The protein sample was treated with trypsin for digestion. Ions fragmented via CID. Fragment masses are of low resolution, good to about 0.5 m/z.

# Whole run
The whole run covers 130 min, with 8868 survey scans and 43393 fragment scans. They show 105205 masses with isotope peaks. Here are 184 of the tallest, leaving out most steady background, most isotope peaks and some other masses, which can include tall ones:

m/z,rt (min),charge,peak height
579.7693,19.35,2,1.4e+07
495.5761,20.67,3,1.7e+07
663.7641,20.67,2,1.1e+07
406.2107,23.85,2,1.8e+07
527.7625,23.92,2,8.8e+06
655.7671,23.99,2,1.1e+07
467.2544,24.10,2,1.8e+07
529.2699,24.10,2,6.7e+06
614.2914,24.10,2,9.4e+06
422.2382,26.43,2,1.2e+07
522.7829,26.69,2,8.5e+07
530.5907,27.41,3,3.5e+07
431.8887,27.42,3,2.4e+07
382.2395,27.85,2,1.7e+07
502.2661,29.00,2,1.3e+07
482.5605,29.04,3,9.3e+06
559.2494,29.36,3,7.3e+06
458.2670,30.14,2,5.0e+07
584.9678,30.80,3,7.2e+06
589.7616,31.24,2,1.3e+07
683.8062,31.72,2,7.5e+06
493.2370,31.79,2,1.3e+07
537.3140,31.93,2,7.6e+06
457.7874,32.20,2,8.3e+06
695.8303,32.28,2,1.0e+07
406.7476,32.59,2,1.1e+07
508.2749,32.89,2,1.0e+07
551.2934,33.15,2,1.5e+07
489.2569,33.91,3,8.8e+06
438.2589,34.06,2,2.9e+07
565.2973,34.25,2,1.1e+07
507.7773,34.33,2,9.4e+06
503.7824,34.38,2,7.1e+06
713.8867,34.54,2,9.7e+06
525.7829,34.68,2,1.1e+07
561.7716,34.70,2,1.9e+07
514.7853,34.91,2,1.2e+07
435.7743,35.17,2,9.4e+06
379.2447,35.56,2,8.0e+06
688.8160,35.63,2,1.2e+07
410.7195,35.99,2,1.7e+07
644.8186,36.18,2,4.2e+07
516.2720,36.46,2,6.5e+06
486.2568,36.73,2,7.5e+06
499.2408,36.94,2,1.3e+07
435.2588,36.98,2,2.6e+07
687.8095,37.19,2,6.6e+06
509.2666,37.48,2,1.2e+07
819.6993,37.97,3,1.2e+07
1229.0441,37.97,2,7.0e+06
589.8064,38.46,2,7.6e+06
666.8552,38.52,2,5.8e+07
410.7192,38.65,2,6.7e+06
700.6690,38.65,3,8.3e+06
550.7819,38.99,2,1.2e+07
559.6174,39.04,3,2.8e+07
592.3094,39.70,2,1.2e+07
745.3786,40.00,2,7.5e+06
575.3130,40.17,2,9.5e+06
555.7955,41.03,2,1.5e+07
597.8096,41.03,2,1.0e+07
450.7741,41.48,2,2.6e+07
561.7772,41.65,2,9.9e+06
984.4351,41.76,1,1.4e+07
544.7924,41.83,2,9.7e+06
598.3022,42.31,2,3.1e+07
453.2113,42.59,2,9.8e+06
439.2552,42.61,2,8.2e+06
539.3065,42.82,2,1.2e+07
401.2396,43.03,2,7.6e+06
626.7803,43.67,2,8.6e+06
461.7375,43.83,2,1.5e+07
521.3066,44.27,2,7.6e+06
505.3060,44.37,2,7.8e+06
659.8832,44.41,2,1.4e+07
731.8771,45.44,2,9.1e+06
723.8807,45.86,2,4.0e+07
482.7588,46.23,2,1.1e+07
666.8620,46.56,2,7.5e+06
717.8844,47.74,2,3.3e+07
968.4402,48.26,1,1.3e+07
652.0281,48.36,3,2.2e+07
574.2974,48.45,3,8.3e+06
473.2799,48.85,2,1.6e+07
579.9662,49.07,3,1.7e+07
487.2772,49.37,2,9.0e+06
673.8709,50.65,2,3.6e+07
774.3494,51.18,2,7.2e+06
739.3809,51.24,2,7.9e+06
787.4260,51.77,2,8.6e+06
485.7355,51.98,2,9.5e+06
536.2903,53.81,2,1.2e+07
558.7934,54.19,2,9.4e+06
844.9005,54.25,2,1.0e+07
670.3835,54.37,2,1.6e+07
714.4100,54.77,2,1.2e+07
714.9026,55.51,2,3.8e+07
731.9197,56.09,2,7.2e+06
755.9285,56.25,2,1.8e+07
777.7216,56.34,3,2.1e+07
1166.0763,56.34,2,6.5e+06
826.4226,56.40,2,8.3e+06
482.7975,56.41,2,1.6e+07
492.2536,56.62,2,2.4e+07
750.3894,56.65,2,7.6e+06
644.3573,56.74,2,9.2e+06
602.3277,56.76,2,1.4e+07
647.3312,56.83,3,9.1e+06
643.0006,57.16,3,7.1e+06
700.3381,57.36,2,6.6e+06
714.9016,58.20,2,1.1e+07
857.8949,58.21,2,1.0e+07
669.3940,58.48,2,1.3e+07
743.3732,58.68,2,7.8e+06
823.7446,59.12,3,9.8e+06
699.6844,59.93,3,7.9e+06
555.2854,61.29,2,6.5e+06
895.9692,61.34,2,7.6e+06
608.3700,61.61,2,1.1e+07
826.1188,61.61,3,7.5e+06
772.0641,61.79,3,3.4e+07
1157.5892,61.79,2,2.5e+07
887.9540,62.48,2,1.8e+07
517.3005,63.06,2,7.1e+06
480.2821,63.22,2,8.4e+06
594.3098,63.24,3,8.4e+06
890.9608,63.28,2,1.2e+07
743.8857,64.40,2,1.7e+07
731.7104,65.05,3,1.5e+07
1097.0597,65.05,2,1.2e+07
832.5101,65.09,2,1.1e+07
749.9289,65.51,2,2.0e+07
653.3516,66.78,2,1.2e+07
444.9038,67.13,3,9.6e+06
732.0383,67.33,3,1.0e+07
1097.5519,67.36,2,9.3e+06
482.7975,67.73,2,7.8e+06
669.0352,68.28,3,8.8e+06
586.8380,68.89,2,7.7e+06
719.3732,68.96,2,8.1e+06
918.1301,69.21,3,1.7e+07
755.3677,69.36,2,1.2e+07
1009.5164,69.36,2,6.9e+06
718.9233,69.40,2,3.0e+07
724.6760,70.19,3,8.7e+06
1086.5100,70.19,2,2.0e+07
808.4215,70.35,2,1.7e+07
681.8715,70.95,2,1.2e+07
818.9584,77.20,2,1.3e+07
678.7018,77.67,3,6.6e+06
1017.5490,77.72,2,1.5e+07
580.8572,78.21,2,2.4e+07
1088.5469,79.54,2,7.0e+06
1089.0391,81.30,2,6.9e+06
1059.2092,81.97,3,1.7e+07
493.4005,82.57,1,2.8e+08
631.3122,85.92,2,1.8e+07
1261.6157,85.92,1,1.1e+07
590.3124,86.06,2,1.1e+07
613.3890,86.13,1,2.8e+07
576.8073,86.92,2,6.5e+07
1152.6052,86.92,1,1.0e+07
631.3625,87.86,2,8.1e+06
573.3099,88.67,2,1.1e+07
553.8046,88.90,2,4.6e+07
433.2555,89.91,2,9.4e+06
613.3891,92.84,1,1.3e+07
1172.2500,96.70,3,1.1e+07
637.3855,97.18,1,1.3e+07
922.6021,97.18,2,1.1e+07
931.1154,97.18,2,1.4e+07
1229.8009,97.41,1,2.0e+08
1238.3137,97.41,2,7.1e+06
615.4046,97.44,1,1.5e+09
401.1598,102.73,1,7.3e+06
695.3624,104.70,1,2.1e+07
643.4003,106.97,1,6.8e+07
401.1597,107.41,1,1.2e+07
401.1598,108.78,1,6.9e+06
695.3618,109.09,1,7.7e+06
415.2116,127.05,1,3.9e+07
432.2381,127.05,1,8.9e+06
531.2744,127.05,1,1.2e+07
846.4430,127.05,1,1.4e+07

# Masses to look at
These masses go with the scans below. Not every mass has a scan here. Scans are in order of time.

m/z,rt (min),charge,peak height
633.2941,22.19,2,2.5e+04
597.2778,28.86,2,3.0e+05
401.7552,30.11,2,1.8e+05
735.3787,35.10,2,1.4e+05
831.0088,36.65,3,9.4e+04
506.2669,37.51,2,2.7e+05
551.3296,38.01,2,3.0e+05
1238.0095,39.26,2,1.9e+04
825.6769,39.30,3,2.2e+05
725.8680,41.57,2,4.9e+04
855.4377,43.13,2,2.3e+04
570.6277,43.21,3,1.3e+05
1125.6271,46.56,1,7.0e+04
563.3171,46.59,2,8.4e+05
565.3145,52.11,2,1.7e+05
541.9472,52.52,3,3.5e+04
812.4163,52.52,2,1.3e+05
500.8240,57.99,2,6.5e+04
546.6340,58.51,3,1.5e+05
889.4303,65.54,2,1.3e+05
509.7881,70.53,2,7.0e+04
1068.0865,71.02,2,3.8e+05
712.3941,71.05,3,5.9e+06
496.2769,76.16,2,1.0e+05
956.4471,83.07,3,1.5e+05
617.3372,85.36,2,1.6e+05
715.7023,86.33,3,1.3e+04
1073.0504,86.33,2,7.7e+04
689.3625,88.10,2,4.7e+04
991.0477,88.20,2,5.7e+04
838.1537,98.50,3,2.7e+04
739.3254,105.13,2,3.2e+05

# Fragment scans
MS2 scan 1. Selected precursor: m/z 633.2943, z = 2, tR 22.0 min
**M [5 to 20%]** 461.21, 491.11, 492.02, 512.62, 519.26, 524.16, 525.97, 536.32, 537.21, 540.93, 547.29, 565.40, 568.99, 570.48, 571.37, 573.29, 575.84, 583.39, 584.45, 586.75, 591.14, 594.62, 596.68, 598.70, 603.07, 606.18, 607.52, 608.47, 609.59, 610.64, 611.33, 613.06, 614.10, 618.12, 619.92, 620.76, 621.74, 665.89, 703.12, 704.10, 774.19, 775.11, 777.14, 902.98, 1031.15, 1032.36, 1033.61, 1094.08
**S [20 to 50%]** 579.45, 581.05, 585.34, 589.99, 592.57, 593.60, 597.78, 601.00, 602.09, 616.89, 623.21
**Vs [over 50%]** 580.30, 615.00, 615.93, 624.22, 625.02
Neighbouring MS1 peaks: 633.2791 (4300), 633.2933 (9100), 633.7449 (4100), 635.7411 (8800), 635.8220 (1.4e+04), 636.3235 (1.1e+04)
Peak labels: 461.21 (y4); 573.29 (y5-NH3); 589.99 (y10++ or y5); 624.22 (precursor-H2O++)
Hits:
  SM[Oxidation]QEALEQTGR (70%)

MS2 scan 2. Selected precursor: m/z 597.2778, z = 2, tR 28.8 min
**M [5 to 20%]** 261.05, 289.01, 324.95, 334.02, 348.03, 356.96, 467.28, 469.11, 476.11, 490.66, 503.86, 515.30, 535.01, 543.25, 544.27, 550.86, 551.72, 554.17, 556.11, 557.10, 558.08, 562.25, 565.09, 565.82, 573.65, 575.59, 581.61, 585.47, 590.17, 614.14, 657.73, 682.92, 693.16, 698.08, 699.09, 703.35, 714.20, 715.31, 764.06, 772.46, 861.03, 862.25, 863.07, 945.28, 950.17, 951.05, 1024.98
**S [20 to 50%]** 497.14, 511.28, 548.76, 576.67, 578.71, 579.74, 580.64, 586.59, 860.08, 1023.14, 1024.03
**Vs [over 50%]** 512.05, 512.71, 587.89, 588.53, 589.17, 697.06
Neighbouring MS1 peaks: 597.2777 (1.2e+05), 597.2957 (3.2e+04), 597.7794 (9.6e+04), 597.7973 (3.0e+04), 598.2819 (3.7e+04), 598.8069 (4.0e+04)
Peak labels: 261.05 (y2 +NK); 348.03 (y3 +S); 697.06 (y6 +GEY); 860.08 (y7 +Y); 1023.14 (y8 +Y); 512.05 (y8++); 334.02 (b3 +AVY); 497.14 (b4 +Y); 554.17 (b5 +G); 682.92 (b6 +E); 469.11 (a4); 587.89 (precursor-H2O++); 589.17 (precursor-NH3++); 698.08 (y6 isotope); 861.03 (y7 isotope)
Hits:
  AVYYGEYSNK (99%)

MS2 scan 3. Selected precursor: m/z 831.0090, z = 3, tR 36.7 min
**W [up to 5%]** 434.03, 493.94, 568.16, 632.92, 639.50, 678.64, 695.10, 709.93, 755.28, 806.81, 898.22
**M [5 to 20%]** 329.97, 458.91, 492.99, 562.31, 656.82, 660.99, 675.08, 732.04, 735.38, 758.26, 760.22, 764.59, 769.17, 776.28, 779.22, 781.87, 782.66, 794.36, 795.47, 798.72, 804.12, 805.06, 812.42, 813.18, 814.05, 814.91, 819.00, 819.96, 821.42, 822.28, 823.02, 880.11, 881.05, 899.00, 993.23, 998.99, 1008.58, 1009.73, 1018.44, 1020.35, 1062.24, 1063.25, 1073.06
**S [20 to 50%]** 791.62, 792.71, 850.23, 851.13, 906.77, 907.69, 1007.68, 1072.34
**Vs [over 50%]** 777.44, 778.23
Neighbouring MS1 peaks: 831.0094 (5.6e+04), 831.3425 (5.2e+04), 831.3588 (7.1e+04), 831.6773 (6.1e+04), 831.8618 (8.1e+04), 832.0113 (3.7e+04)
Peak labels: 812.42 (y6); 678.64 (y11++); 735.38 (y12++ +N); 850.23 (y14++ +DD); 906.77 (y15++ +L); 764.59 (a6 or y18+++)
Hits:
  EAM[Oxidation]EW[Oxidation]LDDNQSAEKEDYEEK (40%)

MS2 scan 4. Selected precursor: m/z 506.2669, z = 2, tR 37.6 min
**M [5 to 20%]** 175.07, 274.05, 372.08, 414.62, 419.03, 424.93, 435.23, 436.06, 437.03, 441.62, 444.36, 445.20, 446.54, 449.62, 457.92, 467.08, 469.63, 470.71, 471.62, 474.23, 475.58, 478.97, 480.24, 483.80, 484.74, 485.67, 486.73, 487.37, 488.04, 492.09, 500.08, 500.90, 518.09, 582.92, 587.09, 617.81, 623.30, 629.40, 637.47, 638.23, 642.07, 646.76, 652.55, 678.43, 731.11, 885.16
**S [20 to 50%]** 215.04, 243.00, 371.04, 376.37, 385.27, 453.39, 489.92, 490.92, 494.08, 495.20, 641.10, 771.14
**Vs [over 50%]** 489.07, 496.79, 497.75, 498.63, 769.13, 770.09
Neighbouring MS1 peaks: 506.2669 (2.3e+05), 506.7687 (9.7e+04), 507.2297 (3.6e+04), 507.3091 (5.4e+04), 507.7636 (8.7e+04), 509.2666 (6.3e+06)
Peak labels: 175.07 (y1 +R); 274.05 (y2 +V); 437.03 (y3 +Y); 494.08 (y4 +G); 641.10 (y5 +F); 769.13 (y6 +Q); 385.27 (y6++); 449.62 (y7++ +E); 243.00 (b2 +IE); 371.04 (b3 +Q); 518.09 (b4 +F); 419.03 (y3-H2O); 500.08 (b4-H2O); 215.04 (a2); 496.79 (precursor-H2O++); 372.08 (b3 isotope); 495.20 (y4 isotope); 500.90 (b4-H2O isotope); 642.07 (y5 isotope); 770.09 (y6 isotope)
Hits:
  IEQFGYVR (99%)

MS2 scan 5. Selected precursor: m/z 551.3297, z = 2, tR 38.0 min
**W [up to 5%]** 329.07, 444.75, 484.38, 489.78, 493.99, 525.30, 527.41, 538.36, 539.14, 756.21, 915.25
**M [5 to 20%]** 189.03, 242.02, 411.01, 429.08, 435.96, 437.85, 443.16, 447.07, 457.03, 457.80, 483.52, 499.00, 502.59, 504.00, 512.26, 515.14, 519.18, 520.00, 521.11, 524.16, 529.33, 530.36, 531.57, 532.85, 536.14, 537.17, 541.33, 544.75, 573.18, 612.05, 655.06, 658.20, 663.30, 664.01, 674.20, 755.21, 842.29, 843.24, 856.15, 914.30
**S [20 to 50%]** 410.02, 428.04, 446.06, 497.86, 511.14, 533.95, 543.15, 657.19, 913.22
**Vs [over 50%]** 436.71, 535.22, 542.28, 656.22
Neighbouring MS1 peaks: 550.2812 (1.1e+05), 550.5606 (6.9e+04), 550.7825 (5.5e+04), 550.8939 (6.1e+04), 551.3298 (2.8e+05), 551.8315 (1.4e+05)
Peak labels: 656.22 (y6); 755.21 (y7 +V); 842.29 (y8 +S); 913.22 (y9 +A); 457.03 (y9++); 189.03 (b2 +ST); 446.06 (b5 +ASV); 443.16 (y4-NH3); 541.33 (y5-H2O); 242.02 (b3-H2O); 428.04 (b5-H2O); 515.14 (a6); 542.28 (precursor-H2O++); 429.08 (b5-H2O isotope); 447.07 (b5 isotope); 657.19 (y6 isotope); 756.21 (y7 isotope); 843.24 (y8 isotope); 914.30 (y9 isotope)
Hits:
  STASVPVTIVK (98%)

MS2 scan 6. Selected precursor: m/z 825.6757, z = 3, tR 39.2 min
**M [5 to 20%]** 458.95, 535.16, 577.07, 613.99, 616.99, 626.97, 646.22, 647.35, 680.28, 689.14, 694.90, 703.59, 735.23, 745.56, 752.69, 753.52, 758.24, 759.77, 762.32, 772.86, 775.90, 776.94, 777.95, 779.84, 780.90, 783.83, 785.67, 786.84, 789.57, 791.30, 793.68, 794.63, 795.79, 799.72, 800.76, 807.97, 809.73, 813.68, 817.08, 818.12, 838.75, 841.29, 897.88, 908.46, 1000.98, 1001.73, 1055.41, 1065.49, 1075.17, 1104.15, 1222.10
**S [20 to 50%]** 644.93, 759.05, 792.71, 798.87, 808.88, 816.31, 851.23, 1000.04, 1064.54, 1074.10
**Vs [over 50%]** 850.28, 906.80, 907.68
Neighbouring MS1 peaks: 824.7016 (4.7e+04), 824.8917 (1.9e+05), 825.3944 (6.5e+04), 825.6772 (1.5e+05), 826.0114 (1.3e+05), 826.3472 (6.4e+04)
Peak labels: 735.23 (y12++); 792.71 (y13++ +D); 850.28 (y14++ +D); 906.80 (y15++ +L); 1000.04 (y16++ +W); 1064.54 (y17++ +E); 758.24 (b6-H2O); 694.90 (b12-H2O++)
Hits:
  EAM[Oxidation]EWLDDNQSAEKEDYEEK (90%)

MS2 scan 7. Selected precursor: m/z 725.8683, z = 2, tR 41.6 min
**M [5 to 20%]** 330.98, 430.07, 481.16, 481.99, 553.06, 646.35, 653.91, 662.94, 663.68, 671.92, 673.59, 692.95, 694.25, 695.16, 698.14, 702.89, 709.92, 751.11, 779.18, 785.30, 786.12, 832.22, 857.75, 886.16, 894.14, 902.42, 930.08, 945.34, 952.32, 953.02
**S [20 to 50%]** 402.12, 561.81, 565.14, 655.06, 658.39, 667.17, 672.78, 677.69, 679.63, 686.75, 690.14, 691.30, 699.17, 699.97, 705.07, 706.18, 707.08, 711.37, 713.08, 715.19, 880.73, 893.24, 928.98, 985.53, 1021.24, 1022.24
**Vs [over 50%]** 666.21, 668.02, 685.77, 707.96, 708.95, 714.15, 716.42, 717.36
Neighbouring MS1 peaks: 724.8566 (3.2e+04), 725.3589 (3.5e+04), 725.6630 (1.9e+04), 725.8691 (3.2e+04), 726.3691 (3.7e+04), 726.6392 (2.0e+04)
Peak labels: 402.12 (y3 +QVR); 565.14 (y4 +Y); 666.21 (y5 +T); 779.18 (y6 +L); 893.24 (y7 +N); 1021.24 (y8 +Q); 330.98 (b4); 430.07 (b5 +V); 785.30 (b8 +QNL); 886.16 (b9 +T); 655.06 (b7-NH3); 716.42 (precursor-H2O++); 894.14 (y7 isotope)
Hits:
  DSGAVQNLTYQVR (99%)

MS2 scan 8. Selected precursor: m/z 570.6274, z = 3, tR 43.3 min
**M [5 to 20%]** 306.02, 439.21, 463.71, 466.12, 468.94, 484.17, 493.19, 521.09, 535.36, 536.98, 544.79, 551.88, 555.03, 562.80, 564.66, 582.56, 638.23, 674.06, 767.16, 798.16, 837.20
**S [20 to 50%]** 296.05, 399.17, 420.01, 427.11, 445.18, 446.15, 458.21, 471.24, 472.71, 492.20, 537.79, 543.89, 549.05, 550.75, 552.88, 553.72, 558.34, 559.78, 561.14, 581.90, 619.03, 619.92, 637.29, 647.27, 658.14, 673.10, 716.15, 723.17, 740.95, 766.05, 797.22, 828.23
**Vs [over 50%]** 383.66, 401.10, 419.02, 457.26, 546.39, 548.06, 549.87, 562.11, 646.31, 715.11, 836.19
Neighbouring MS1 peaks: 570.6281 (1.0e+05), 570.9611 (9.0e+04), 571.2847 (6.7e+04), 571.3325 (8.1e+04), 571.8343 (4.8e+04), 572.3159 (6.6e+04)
Peak labels: 419.02 (y3 +PM[Oxidation]R); 548.06 (y4 +E); 619.03 (y5 +A); 766.05 (y6 +F); 457.26 (y7++ +F); 562.11 (y9++ +PI); 740.95 (y12++ +QQT); 797.22 (b7); 399.17 (b7++); 472.71 (b8++ +F); 546.39 (b9++ +F); 581.90 (b10++ +A); 646.31 (b11++ +E); 564.66 (precursor-H2O+++); 420.01 (y3 isotope); 549.05 (y4 isotope); 798.16 (b7 isotope)
Hits:
  KTQQTPIFFAEPM[Oxidation]R (99%)

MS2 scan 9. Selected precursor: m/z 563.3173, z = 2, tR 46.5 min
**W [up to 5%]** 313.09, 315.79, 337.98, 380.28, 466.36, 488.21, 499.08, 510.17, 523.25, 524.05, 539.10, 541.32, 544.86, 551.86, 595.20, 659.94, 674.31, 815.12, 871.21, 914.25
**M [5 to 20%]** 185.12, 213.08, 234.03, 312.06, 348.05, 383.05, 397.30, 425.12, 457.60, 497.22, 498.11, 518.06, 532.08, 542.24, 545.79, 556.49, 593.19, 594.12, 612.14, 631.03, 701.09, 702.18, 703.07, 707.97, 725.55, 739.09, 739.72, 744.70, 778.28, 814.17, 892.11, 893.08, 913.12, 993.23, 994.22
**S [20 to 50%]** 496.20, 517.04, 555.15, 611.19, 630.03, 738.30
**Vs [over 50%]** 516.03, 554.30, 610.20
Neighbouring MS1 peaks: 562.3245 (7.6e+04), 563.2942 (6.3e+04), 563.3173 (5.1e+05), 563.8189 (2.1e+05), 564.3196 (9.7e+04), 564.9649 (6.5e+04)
Peak labels: 234.03 (y2 +TN); 348.05 (y3 +N); 516.03 (y5 +PA); 630.03 (y6 +N); 701.09 (y7 +A); 814.17 (y8 +I); 213.08 (b2 +VL); 312.06 (b3 +V); 425.12 (b4 +I); 496.20 (b5 +A); 610.20 (b6 +N); 778.28 (b8 +PA); 593.19 (b6-NH3); 185.12 (a2); 554.30 (precursor-H2O++); 517.04 (y5 isotope); 594.12 (b6-NH3 isotope); 611.19 (b6 isotope); 631.03 (y6 isotope); 815.12 (y8 isotope)
Hits:
  VLVIANPANTN (99%)

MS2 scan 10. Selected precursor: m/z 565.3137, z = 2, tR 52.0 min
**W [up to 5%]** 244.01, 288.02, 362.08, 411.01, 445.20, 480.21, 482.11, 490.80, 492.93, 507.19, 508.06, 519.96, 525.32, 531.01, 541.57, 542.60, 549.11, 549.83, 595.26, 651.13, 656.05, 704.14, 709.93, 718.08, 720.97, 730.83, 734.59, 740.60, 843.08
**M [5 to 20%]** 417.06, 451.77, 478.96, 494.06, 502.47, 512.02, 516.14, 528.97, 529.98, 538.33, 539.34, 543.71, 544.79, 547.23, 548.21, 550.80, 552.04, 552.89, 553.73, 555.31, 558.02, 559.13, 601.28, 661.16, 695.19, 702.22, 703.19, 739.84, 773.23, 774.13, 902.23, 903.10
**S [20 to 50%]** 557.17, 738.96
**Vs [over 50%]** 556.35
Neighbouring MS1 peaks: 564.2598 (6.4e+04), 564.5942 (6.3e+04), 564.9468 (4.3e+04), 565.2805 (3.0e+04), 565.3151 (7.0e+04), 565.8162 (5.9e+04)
Peak labels: 288.02 (y2 +IR); 417.06 (y3 +E); 529.98 (y4 +L); 601.28 (y5 +A); 702.22 (y6 +T); 773.23 (y7 +A); 244.01 (b2 +QD); 528.97 (b5 +LAT); 411.01 (b4-NH3); 695.19 (b7-H2O); 556.35 (precursor-H2O++); 531.01 (y4 isotope); 703.19 (y6 isotope)
Hits:
  QDLATALEIR (99%)

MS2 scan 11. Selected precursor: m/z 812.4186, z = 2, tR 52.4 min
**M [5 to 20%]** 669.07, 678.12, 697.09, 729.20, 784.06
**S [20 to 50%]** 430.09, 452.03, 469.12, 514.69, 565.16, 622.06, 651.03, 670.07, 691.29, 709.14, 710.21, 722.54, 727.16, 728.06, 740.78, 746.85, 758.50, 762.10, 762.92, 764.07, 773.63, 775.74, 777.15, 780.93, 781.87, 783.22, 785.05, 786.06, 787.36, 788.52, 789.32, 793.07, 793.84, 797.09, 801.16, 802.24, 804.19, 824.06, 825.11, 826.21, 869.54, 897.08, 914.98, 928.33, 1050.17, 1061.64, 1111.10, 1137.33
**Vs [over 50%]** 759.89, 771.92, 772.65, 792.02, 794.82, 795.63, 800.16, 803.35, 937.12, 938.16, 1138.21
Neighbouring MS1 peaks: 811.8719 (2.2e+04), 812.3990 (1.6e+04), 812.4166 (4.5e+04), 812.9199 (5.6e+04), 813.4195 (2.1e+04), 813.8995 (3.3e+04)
Peak labels: 452.03 (y4); 565.16 (y5 +I); 622.06 (y6 +G); 709.14 (y7 +S); 824.06 (y8 +D); 937.12 (y9 +I); 1050.17 (y10 +I); 1137.33 (y11 +S); 800.16 (b8); 669.07 (b7-H2O); 670.07 (b7-NH3); 469.12 (y9++ or b5-H2O); 803.35 (precursor-H2O++); 801.16 (b8 isotope); 825.11 (y8 isotope)
Hits:
  ASNTLSIIDSGIGM[Oxidation]TK (99%)

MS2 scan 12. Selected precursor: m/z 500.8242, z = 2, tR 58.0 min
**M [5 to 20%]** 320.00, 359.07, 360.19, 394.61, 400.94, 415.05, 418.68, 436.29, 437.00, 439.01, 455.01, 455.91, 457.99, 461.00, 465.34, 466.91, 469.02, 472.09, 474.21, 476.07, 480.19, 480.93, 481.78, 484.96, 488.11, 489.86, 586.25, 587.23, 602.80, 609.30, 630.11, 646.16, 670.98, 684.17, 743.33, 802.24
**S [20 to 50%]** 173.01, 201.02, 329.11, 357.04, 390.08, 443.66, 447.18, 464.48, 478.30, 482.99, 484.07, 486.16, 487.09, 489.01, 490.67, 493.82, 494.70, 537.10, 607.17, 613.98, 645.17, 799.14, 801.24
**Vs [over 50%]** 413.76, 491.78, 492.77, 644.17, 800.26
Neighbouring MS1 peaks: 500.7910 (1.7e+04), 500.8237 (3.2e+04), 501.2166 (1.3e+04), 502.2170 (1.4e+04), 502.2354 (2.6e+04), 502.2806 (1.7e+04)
Peak labels: 474.21 (y4); 587.23 (y5 +L); 644.17 (y6 +G); 743.33 (y7 +V); 800.26 (y8 +G); 201.02 (b2 +SL); 357.04 (b4 +GV); 173.01 (a2); 491.78 (precursor-H2O++); 645.17 (y6 isotope); 801.24 (y8 isotope)
Hits:
  SLGVGLTLIK (40%)

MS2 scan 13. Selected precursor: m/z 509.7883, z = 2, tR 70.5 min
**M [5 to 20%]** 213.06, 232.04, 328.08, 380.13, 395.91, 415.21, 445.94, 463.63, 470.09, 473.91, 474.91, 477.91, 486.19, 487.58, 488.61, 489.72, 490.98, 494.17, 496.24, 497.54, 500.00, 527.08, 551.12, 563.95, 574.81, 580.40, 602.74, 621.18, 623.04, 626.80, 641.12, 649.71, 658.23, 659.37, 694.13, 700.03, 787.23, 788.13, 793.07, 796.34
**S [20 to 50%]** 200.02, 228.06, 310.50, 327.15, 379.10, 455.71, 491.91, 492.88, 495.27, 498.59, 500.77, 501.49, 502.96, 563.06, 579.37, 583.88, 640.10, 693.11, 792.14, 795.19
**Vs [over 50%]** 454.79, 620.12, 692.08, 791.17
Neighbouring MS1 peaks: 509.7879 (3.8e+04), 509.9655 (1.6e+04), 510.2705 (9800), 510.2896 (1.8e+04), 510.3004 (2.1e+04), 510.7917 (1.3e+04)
Peak labels: 232.04 (y2 +GR); 379.10 (y3 +F); 491.91 (y4 +L); 563.06 (y5 +A); 692.08 (y6 +E); 791.17 (y7 +V); 228.06 (b2 +NL); 327.15 (b3 +V); 527.08 (b5 +EA); 640.10 (b6 +L); 787.23 (b7 +F); 623.04 (b6-NH3); 200.02 (a2); 500.77 (precursor-H2O++); 380.13 (y3 isotope); 563.95 (y5 isotope); 693.11 (y6 isotope); 792.14 (y7 isotope)
Hits:
  NLVEALFGR (95%)

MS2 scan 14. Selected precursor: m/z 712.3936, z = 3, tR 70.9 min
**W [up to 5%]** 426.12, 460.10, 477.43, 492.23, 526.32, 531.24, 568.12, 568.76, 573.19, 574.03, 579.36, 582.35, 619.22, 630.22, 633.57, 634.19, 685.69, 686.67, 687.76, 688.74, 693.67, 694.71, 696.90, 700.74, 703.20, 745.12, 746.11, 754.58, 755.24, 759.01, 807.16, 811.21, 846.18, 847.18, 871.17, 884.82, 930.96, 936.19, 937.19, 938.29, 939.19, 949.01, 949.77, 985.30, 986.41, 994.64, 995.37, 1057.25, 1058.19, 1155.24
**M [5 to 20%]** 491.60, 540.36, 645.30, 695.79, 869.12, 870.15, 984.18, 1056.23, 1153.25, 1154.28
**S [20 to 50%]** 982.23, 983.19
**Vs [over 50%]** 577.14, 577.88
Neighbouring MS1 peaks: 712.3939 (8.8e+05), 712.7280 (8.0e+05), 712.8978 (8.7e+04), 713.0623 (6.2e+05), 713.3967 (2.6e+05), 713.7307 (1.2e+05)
Peak labels: 745.12 (y6); 846.18 (y7 +T); 1056.23 (y9 +PL); 1153.25 (y10 +P); 577.14 (y10++); 869.12 (b7); 982.23 (b8 +L); 645.30 (b11++ +PPL); 695.79 (b12++ +T); 938.29 (b16++); 870.15 (b7 isotope); 983.19 (b8 isotope); 1057.25 (y9 isotope); 1154.28 (y10 isotope)
Hits:
  KFETLSYLPPLTDEQLLK (99%)

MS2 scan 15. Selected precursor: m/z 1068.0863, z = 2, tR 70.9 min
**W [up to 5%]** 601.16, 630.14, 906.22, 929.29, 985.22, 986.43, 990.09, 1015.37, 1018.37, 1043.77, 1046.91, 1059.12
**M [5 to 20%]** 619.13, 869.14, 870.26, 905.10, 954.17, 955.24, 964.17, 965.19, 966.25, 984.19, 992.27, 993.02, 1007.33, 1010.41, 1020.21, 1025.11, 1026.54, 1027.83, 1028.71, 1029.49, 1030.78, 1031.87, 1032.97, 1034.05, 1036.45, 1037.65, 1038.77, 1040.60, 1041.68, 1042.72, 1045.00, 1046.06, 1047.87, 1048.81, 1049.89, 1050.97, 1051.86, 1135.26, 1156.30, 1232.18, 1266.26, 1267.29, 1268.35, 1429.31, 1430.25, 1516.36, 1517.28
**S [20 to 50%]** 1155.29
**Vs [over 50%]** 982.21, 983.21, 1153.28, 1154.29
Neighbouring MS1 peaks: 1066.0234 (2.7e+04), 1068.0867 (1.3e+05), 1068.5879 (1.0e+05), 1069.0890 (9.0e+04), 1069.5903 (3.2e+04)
Same neutral mass as scan 14, at another charge and at about the same time. Recurring here: that scan's b7, b8 and y10.
Peak labels: 630.14 (y5); 1153.28 (y10); 1266.26 (y11 +L); 1516.36 (y13 +SY); 619.13 (b5); 869.14 (b7 +SY); 982.21 (b8 +L); 1135.26 (y10-H2O); 601.16 (b5-H2O); 964.17 (b8-H2O); 965.19 (b8-NH3); 954.17 (a8); 870.26 (b7 isotope); 966.25 (b8-NH3 isotope); 1154.29 (y10 isotope); 1267.29 (y11 isotope); 1517.28 (y13 isotope)
Hits:
  KFETLSYLPPLTDEQLLK (90%)

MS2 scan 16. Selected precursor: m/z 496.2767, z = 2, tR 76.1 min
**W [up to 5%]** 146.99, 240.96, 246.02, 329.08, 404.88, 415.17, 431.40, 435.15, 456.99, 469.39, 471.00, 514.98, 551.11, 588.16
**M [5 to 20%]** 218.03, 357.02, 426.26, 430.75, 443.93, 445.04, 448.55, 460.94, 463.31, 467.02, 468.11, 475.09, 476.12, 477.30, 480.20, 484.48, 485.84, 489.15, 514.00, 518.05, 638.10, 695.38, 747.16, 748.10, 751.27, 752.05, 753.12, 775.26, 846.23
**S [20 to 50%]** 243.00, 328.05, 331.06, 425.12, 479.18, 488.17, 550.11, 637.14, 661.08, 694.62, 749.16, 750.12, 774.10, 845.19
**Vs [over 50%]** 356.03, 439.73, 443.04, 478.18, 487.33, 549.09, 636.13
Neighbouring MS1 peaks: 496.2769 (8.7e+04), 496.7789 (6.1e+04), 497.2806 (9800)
Peak labels: 146.99 (y1 +K); 218.03 (y2 +A); 331.06 (y3 +L); 478.18 (y4 +F); 549.09 (y5 +A); 636.13 (y6 +S); 749.16 (y7 +L); 439.73 (y8++ +E); 243.00 (b2 +[Acetyl]-AE); 356.03 (b3 +L); 443.04 (b4 +S); 514.00 (b5 +A); 661.08 (b6 +F); 774.10 (b7 +L); 845.19 (b8 +A); 328.05 (a3); 487.33 (precursor-H2O++); 357.02 (b3 isotope); 443.93 (b4 isotope); 479.18 (y4 isotope); 514.98 (b5 isotope); 550.11 (y5 isotope); 637.14 (y6 isotope); 750.12 (y7 isotope); 775.26 (b7 isotope); 846.23 (b8 isotope)
Hits:
  [Acetyl]-AELSAFLAK (99%)

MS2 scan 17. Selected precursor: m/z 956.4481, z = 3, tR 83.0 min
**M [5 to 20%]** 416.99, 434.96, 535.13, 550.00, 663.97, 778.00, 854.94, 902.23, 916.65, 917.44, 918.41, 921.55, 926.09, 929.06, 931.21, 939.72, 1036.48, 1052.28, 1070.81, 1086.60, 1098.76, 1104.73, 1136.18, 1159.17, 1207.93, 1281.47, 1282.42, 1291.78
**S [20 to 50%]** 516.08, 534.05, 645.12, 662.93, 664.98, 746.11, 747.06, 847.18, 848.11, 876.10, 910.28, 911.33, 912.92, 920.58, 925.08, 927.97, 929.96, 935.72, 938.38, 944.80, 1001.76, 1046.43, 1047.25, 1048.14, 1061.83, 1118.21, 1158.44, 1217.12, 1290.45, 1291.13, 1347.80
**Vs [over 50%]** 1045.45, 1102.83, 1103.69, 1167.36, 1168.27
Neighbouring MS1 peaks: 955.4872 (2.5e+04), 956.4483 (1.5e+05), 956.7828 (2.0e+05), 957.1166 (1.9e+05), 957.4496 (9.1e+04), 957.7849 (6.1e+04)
Peak labels: 516.08 (y4); 645.12 (y5 +E); 746.11 (y6 +T); 847.18 (y7 +T); 939.72 (y16++); 1045.45 (y18++ +PN); 1102.83 (y19++ +D); 1167.36 (y20++ +E); 1217.12 (y21++ +V); 434.96 (b4); 534.05 (b5 +V); 662.93 (b6 +E); 778.00 (b7 +D); 1136.18 (b10 +PNF); 416.99 (b4-H2O); 1001.76 (b18-H2O++); 1052.28 (b19-H2O++); 1118.21 (y10 or b10-H2O); 1281.47 (b23-H2O++ or y22-H2O++); 1290.45 (y22++ or b23++); 535.13 (b5 isotope); 663.97 (b6 isotope)
Hits:
  [Acetyl]-ASSM[Oxidation]VEDPNFQEDQLASLTTEDIIR (99%)

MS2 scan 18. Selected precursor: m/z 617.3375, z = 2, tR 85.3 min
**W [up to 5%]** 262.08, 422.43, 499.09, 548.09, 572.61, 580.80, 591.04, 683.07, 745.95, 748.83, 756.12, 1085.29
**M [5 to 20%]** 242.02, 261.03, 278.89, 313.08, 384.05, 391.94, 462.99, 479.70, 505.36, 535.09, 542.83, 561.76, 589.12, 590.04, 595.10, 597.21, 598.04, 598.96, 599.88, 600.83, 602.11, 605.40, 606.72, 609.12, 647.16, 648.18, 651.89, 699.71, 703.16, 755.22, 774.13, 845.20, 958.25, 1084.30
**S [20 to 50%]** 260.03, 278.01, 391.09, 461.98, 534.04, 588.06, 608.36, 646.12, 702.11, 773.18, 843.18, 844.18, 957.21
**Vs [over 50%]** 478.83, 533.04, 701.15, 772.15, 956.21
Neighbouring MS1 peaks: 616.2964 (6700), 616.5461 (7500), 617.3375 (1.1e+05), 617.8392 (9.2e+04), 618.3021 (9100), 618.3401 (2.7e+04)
Peak labels: 278.01 (y2 +QM); 391.09 (y3 +I); 461.98 (y4 +A); 533.04 (y5 +A); 646.12 (y6 +L); 588.06 (b5); 701.15 (b6 +L); 772.15 (b7 +A); 843.18 (b8 +A); 956.21 (b9 +I); 1084.30 (b10 +Q); 683.07 (b6-H2O); 755.22 (b7-NH3); 608.36 (precursor-H2O++); 391.94 (y3 isotope); 462.99 (y4 isotope); 534.04 (y5 isotope); 589.12 (b5 isotope); 647.16 (y6 isotope); 702.11 (b6 isotope); 756.12 (b7-NH3 isotope); 773.18 (b7 isotope); 844.18 (b8 isotope); 957.21 (b9 isotope); 1085.29 (b10 isotope)
Hits:
  QAQFLLAAIQM (98%)

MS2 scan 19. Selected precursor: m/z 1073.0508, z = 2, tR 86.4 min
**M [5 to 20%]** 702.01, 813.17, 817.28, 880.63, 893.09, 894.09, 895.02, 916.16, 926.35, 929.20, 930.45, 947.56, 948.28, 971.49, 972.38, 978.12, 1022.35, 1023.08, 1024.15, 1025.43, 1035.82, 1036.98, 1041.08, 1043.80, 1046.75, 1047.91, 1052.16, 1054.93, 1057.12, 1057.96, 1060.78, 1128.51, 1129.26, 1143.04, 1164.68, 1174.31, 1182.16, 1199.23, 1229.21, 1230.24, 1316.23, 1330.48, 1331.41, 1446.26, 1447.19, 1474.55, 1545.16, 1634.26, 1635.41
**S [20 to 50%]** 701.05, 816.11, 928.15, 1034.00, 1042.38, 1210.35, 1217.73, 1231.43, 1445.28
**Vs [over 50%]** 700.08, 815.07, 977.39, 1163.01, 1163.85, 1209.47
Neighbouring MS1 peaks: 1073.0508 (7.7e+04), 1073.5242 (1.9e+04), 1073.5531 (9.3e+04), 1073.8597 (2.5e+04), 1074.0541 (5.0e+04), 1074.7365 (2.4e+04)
Peak labels: 700.08 (y6); 815.07 (y7 +D); 928.15 (y8 +L); 1041.08 (y9 +L); 1229.21 (y11 +TS); 916.16 (b8); 1330.48 (b12); 1445.28 (b13 +D); 1199.23 (b11-H2O); 701.05 (y6 isotope); 816.11 (y7 isotope); 929.20 (y8 isotope); 1230.24 (y11 isotope); 1331.41 (b12 isotope); 1446.26 (b13 isotope)
Hits:
  GM[Oxidation]IGLLWETSLLDPEEGIR (90%)

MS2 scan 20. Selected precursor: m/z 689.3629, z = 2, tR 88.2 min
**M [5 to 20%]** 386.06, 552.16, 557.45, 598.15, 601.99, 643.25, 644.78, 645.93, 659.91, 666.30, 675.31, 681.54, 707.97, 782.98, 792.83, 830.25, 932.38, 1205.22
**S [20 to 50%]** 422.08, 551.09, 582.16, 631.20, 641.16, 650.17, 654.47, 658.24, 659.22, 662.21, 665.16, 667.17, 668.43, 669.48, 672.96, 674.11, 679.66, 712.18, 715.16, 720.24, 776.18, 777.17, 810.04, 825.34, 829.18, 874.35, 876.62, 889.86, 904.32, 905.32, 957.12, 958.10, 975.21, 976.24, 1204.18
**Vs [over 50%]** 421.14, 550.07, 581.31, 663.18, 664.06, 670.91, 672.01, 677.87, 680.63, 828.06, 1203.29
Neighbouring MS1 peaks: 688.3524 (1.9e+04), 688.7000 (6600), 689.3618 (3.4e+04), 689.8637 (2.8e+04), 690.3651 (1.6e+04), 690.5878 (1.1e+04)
Peak labels: 421.14 (y3 +FVR); 550.07 (y4 +E); 663.18 (y5 +L); 776.18 (y6 +L); 904.32 (y7 +Q); 975.21 (y8 +A); 581.31 (y9++ +W); 601.99 (b5); 715.16 (b6 +L); 828.06 (b7 +L); 957.12 (b8 +E); 1203.29 (b10 +FV); 422.08 (y3 isotope); 551.09 (y4 isotope); 829.18 (b7 isotope); 1204.18 (b10 isotope)
Hits:
  DTWAQLLEFVR (99%)

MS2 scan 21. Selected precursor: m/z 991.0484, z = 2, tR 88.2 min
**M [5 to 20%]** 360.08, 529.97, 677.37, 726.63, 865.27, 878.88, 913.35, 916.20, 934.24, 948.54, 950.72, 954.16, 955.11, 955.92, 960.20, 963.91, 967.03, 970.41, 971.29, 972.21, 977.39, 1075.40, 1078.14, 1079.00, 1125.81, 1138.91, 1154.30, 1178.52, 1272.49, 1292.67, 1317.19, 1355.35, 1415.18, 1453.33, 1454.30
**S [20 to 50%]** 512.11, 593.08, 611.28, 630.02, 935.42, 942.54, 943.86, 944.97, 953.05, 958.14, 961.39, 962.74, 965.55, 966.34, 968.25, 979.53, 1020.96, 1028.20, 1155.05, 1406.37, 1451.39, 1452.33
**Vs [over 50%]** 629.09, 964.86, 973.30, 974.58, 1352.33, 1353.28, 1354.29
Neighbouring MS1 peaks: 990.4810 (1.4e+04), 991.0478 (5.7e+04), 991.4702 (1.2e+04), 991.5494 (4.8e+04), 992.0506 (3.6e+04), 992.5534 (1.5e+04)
Peak labels: 913.35 (y9); 1028.20 (y10 +D); 1352.33 (y13 +PNL); 1451.39 (y14 +V); 529.97 (b5); 629.09 (b6 +V); 953.05 (b9 +PNL); 1406.37 (b14); 630.02 (b6 isotope); 954.16 (b9 isotope); 1353.28 (y13 isotope); 1452.33 (y14 isotope)
Hits:
  DLSTIVPNLDPAGIDLLSK (90%)

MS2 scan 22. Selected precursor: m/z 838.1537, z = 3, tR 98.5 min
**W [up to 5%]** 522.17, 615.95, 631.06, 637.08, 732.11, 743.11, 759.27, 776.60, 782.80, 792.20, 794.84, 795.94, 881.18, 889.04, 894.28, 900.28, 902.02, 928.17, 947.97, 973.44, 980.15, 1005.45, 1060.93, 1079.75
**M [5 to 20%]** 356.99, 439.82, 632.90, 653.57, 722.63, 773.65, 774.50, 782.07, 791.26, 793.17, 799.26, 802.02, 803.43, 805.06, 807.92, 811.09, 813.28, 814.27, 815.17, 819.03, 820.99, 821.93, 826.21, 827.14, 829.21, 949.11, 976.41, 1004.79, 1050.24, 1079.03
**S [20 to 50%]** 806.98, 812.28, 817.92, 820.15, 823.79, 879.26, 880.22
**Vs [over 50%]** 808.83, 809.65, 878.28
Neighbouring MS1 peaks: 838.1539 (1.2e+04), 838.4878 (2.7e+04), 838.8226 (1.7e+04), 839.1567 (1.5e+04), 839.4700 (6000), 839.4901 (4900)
Peak labels: 878.28 (y8); 439.82 (y8++); 928.17 (y18++); 817.92 (b17++); 773.65 (b16-H2O++); 808.83 (b17-H2O++); 879.26 (y8 isotope)
Hits:
  FLILGGGSLLAYVSATAPPDVLPIK (60%)

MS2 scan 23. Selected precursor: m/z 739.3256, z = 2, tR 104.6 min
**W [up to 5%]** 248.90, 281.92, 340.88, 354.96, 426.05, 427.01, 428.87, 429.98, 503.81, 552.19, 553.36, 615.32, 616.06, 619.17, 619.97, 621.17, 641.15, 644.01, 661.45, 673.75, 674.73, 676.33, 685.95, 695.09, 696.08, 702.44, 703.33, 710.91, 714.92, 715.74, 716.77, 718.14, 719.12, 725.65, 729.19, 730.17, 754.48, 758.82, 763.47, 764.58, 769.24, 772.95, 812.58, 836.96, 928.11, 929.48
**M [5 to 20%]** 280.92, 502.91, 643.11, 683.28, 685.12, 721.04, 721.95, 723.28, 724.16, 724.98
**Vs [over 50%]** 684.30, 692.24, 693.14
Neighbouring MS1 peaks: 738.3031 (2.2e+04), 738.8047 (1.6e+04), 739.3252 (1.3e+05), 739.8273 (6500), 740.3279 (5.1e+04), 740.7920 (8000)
Peak labels: no assignments
Hits: no confident match

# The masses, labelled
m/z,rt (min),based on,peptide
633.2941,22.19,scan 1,SM[Oxidation]QEALEQTGR (uncertain)
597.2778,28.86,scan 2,AVYYGEYSNK
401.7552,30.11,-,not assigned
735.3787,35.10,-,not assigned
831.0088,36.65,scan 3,EAM[Oxidation]EW[Oxidation]LDDNQSAEKEDYEEK (only a guess)
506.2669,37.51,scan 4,IEQFGYVR
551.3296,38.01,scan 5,STASVPVTIVK
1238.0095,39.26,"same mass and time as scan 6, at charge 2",EAM[Oxidation]EWLDDNQSAEKEDYEEK
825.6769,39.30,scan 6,EAM[Oxidation]EWLDDNQSAEKEDYEEK
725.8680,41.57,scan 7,DSGAVQNLTYQVR
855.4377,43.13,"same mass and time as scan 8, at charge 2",KTQQTPIFFAEPM[Oxidation]R
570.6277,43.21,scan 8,KTQQTPIFFAEPM[Oxidation]R
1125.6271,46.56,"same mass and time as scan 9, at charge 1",VLVIANPANTN
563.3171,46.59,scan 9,VLVIANPANTN
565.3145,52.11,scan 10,QDLATALEIR
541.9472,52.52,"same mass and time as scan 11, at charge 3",ASNTLSIIDSGIGM[Oxidation]TK
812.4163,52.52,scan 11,ASNTLSIIDSGIGM[Oxidation]TK
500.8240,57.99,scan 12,SLGVGLTLIK (only a guess)
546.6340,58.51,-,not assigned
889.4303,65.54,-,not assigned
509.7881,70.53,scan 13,NLVEALFGR
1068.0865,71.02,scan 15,KFETLSYLPPLTDEQLLK
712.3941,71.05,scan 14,KFETLSYLPPLTDEQLLK
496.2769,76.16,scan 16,[Acetyl]-AELSAFLAK
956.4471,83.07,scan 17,[Acetyl]-ASSM[Oxidation]VEDPNFQEDQLASLTTEDIIR
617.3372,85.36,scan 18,QAQFLLAAIQM
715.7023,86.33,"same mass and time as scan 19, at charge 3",GM[Oxidation]IGLLWETSLLDPEEGIR
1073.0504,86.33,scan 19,GM[Oxidation]IGLLWETSLLDPEEGIR
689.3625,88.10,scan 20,DTWAQLLEFVR
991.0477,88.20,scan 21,DLSTIVPNLDPAGIDLLSK
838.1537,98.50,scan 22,FLILGGGSLLAYVSATAPPDVLPIK (uncertain)
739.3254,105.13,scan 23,not assigned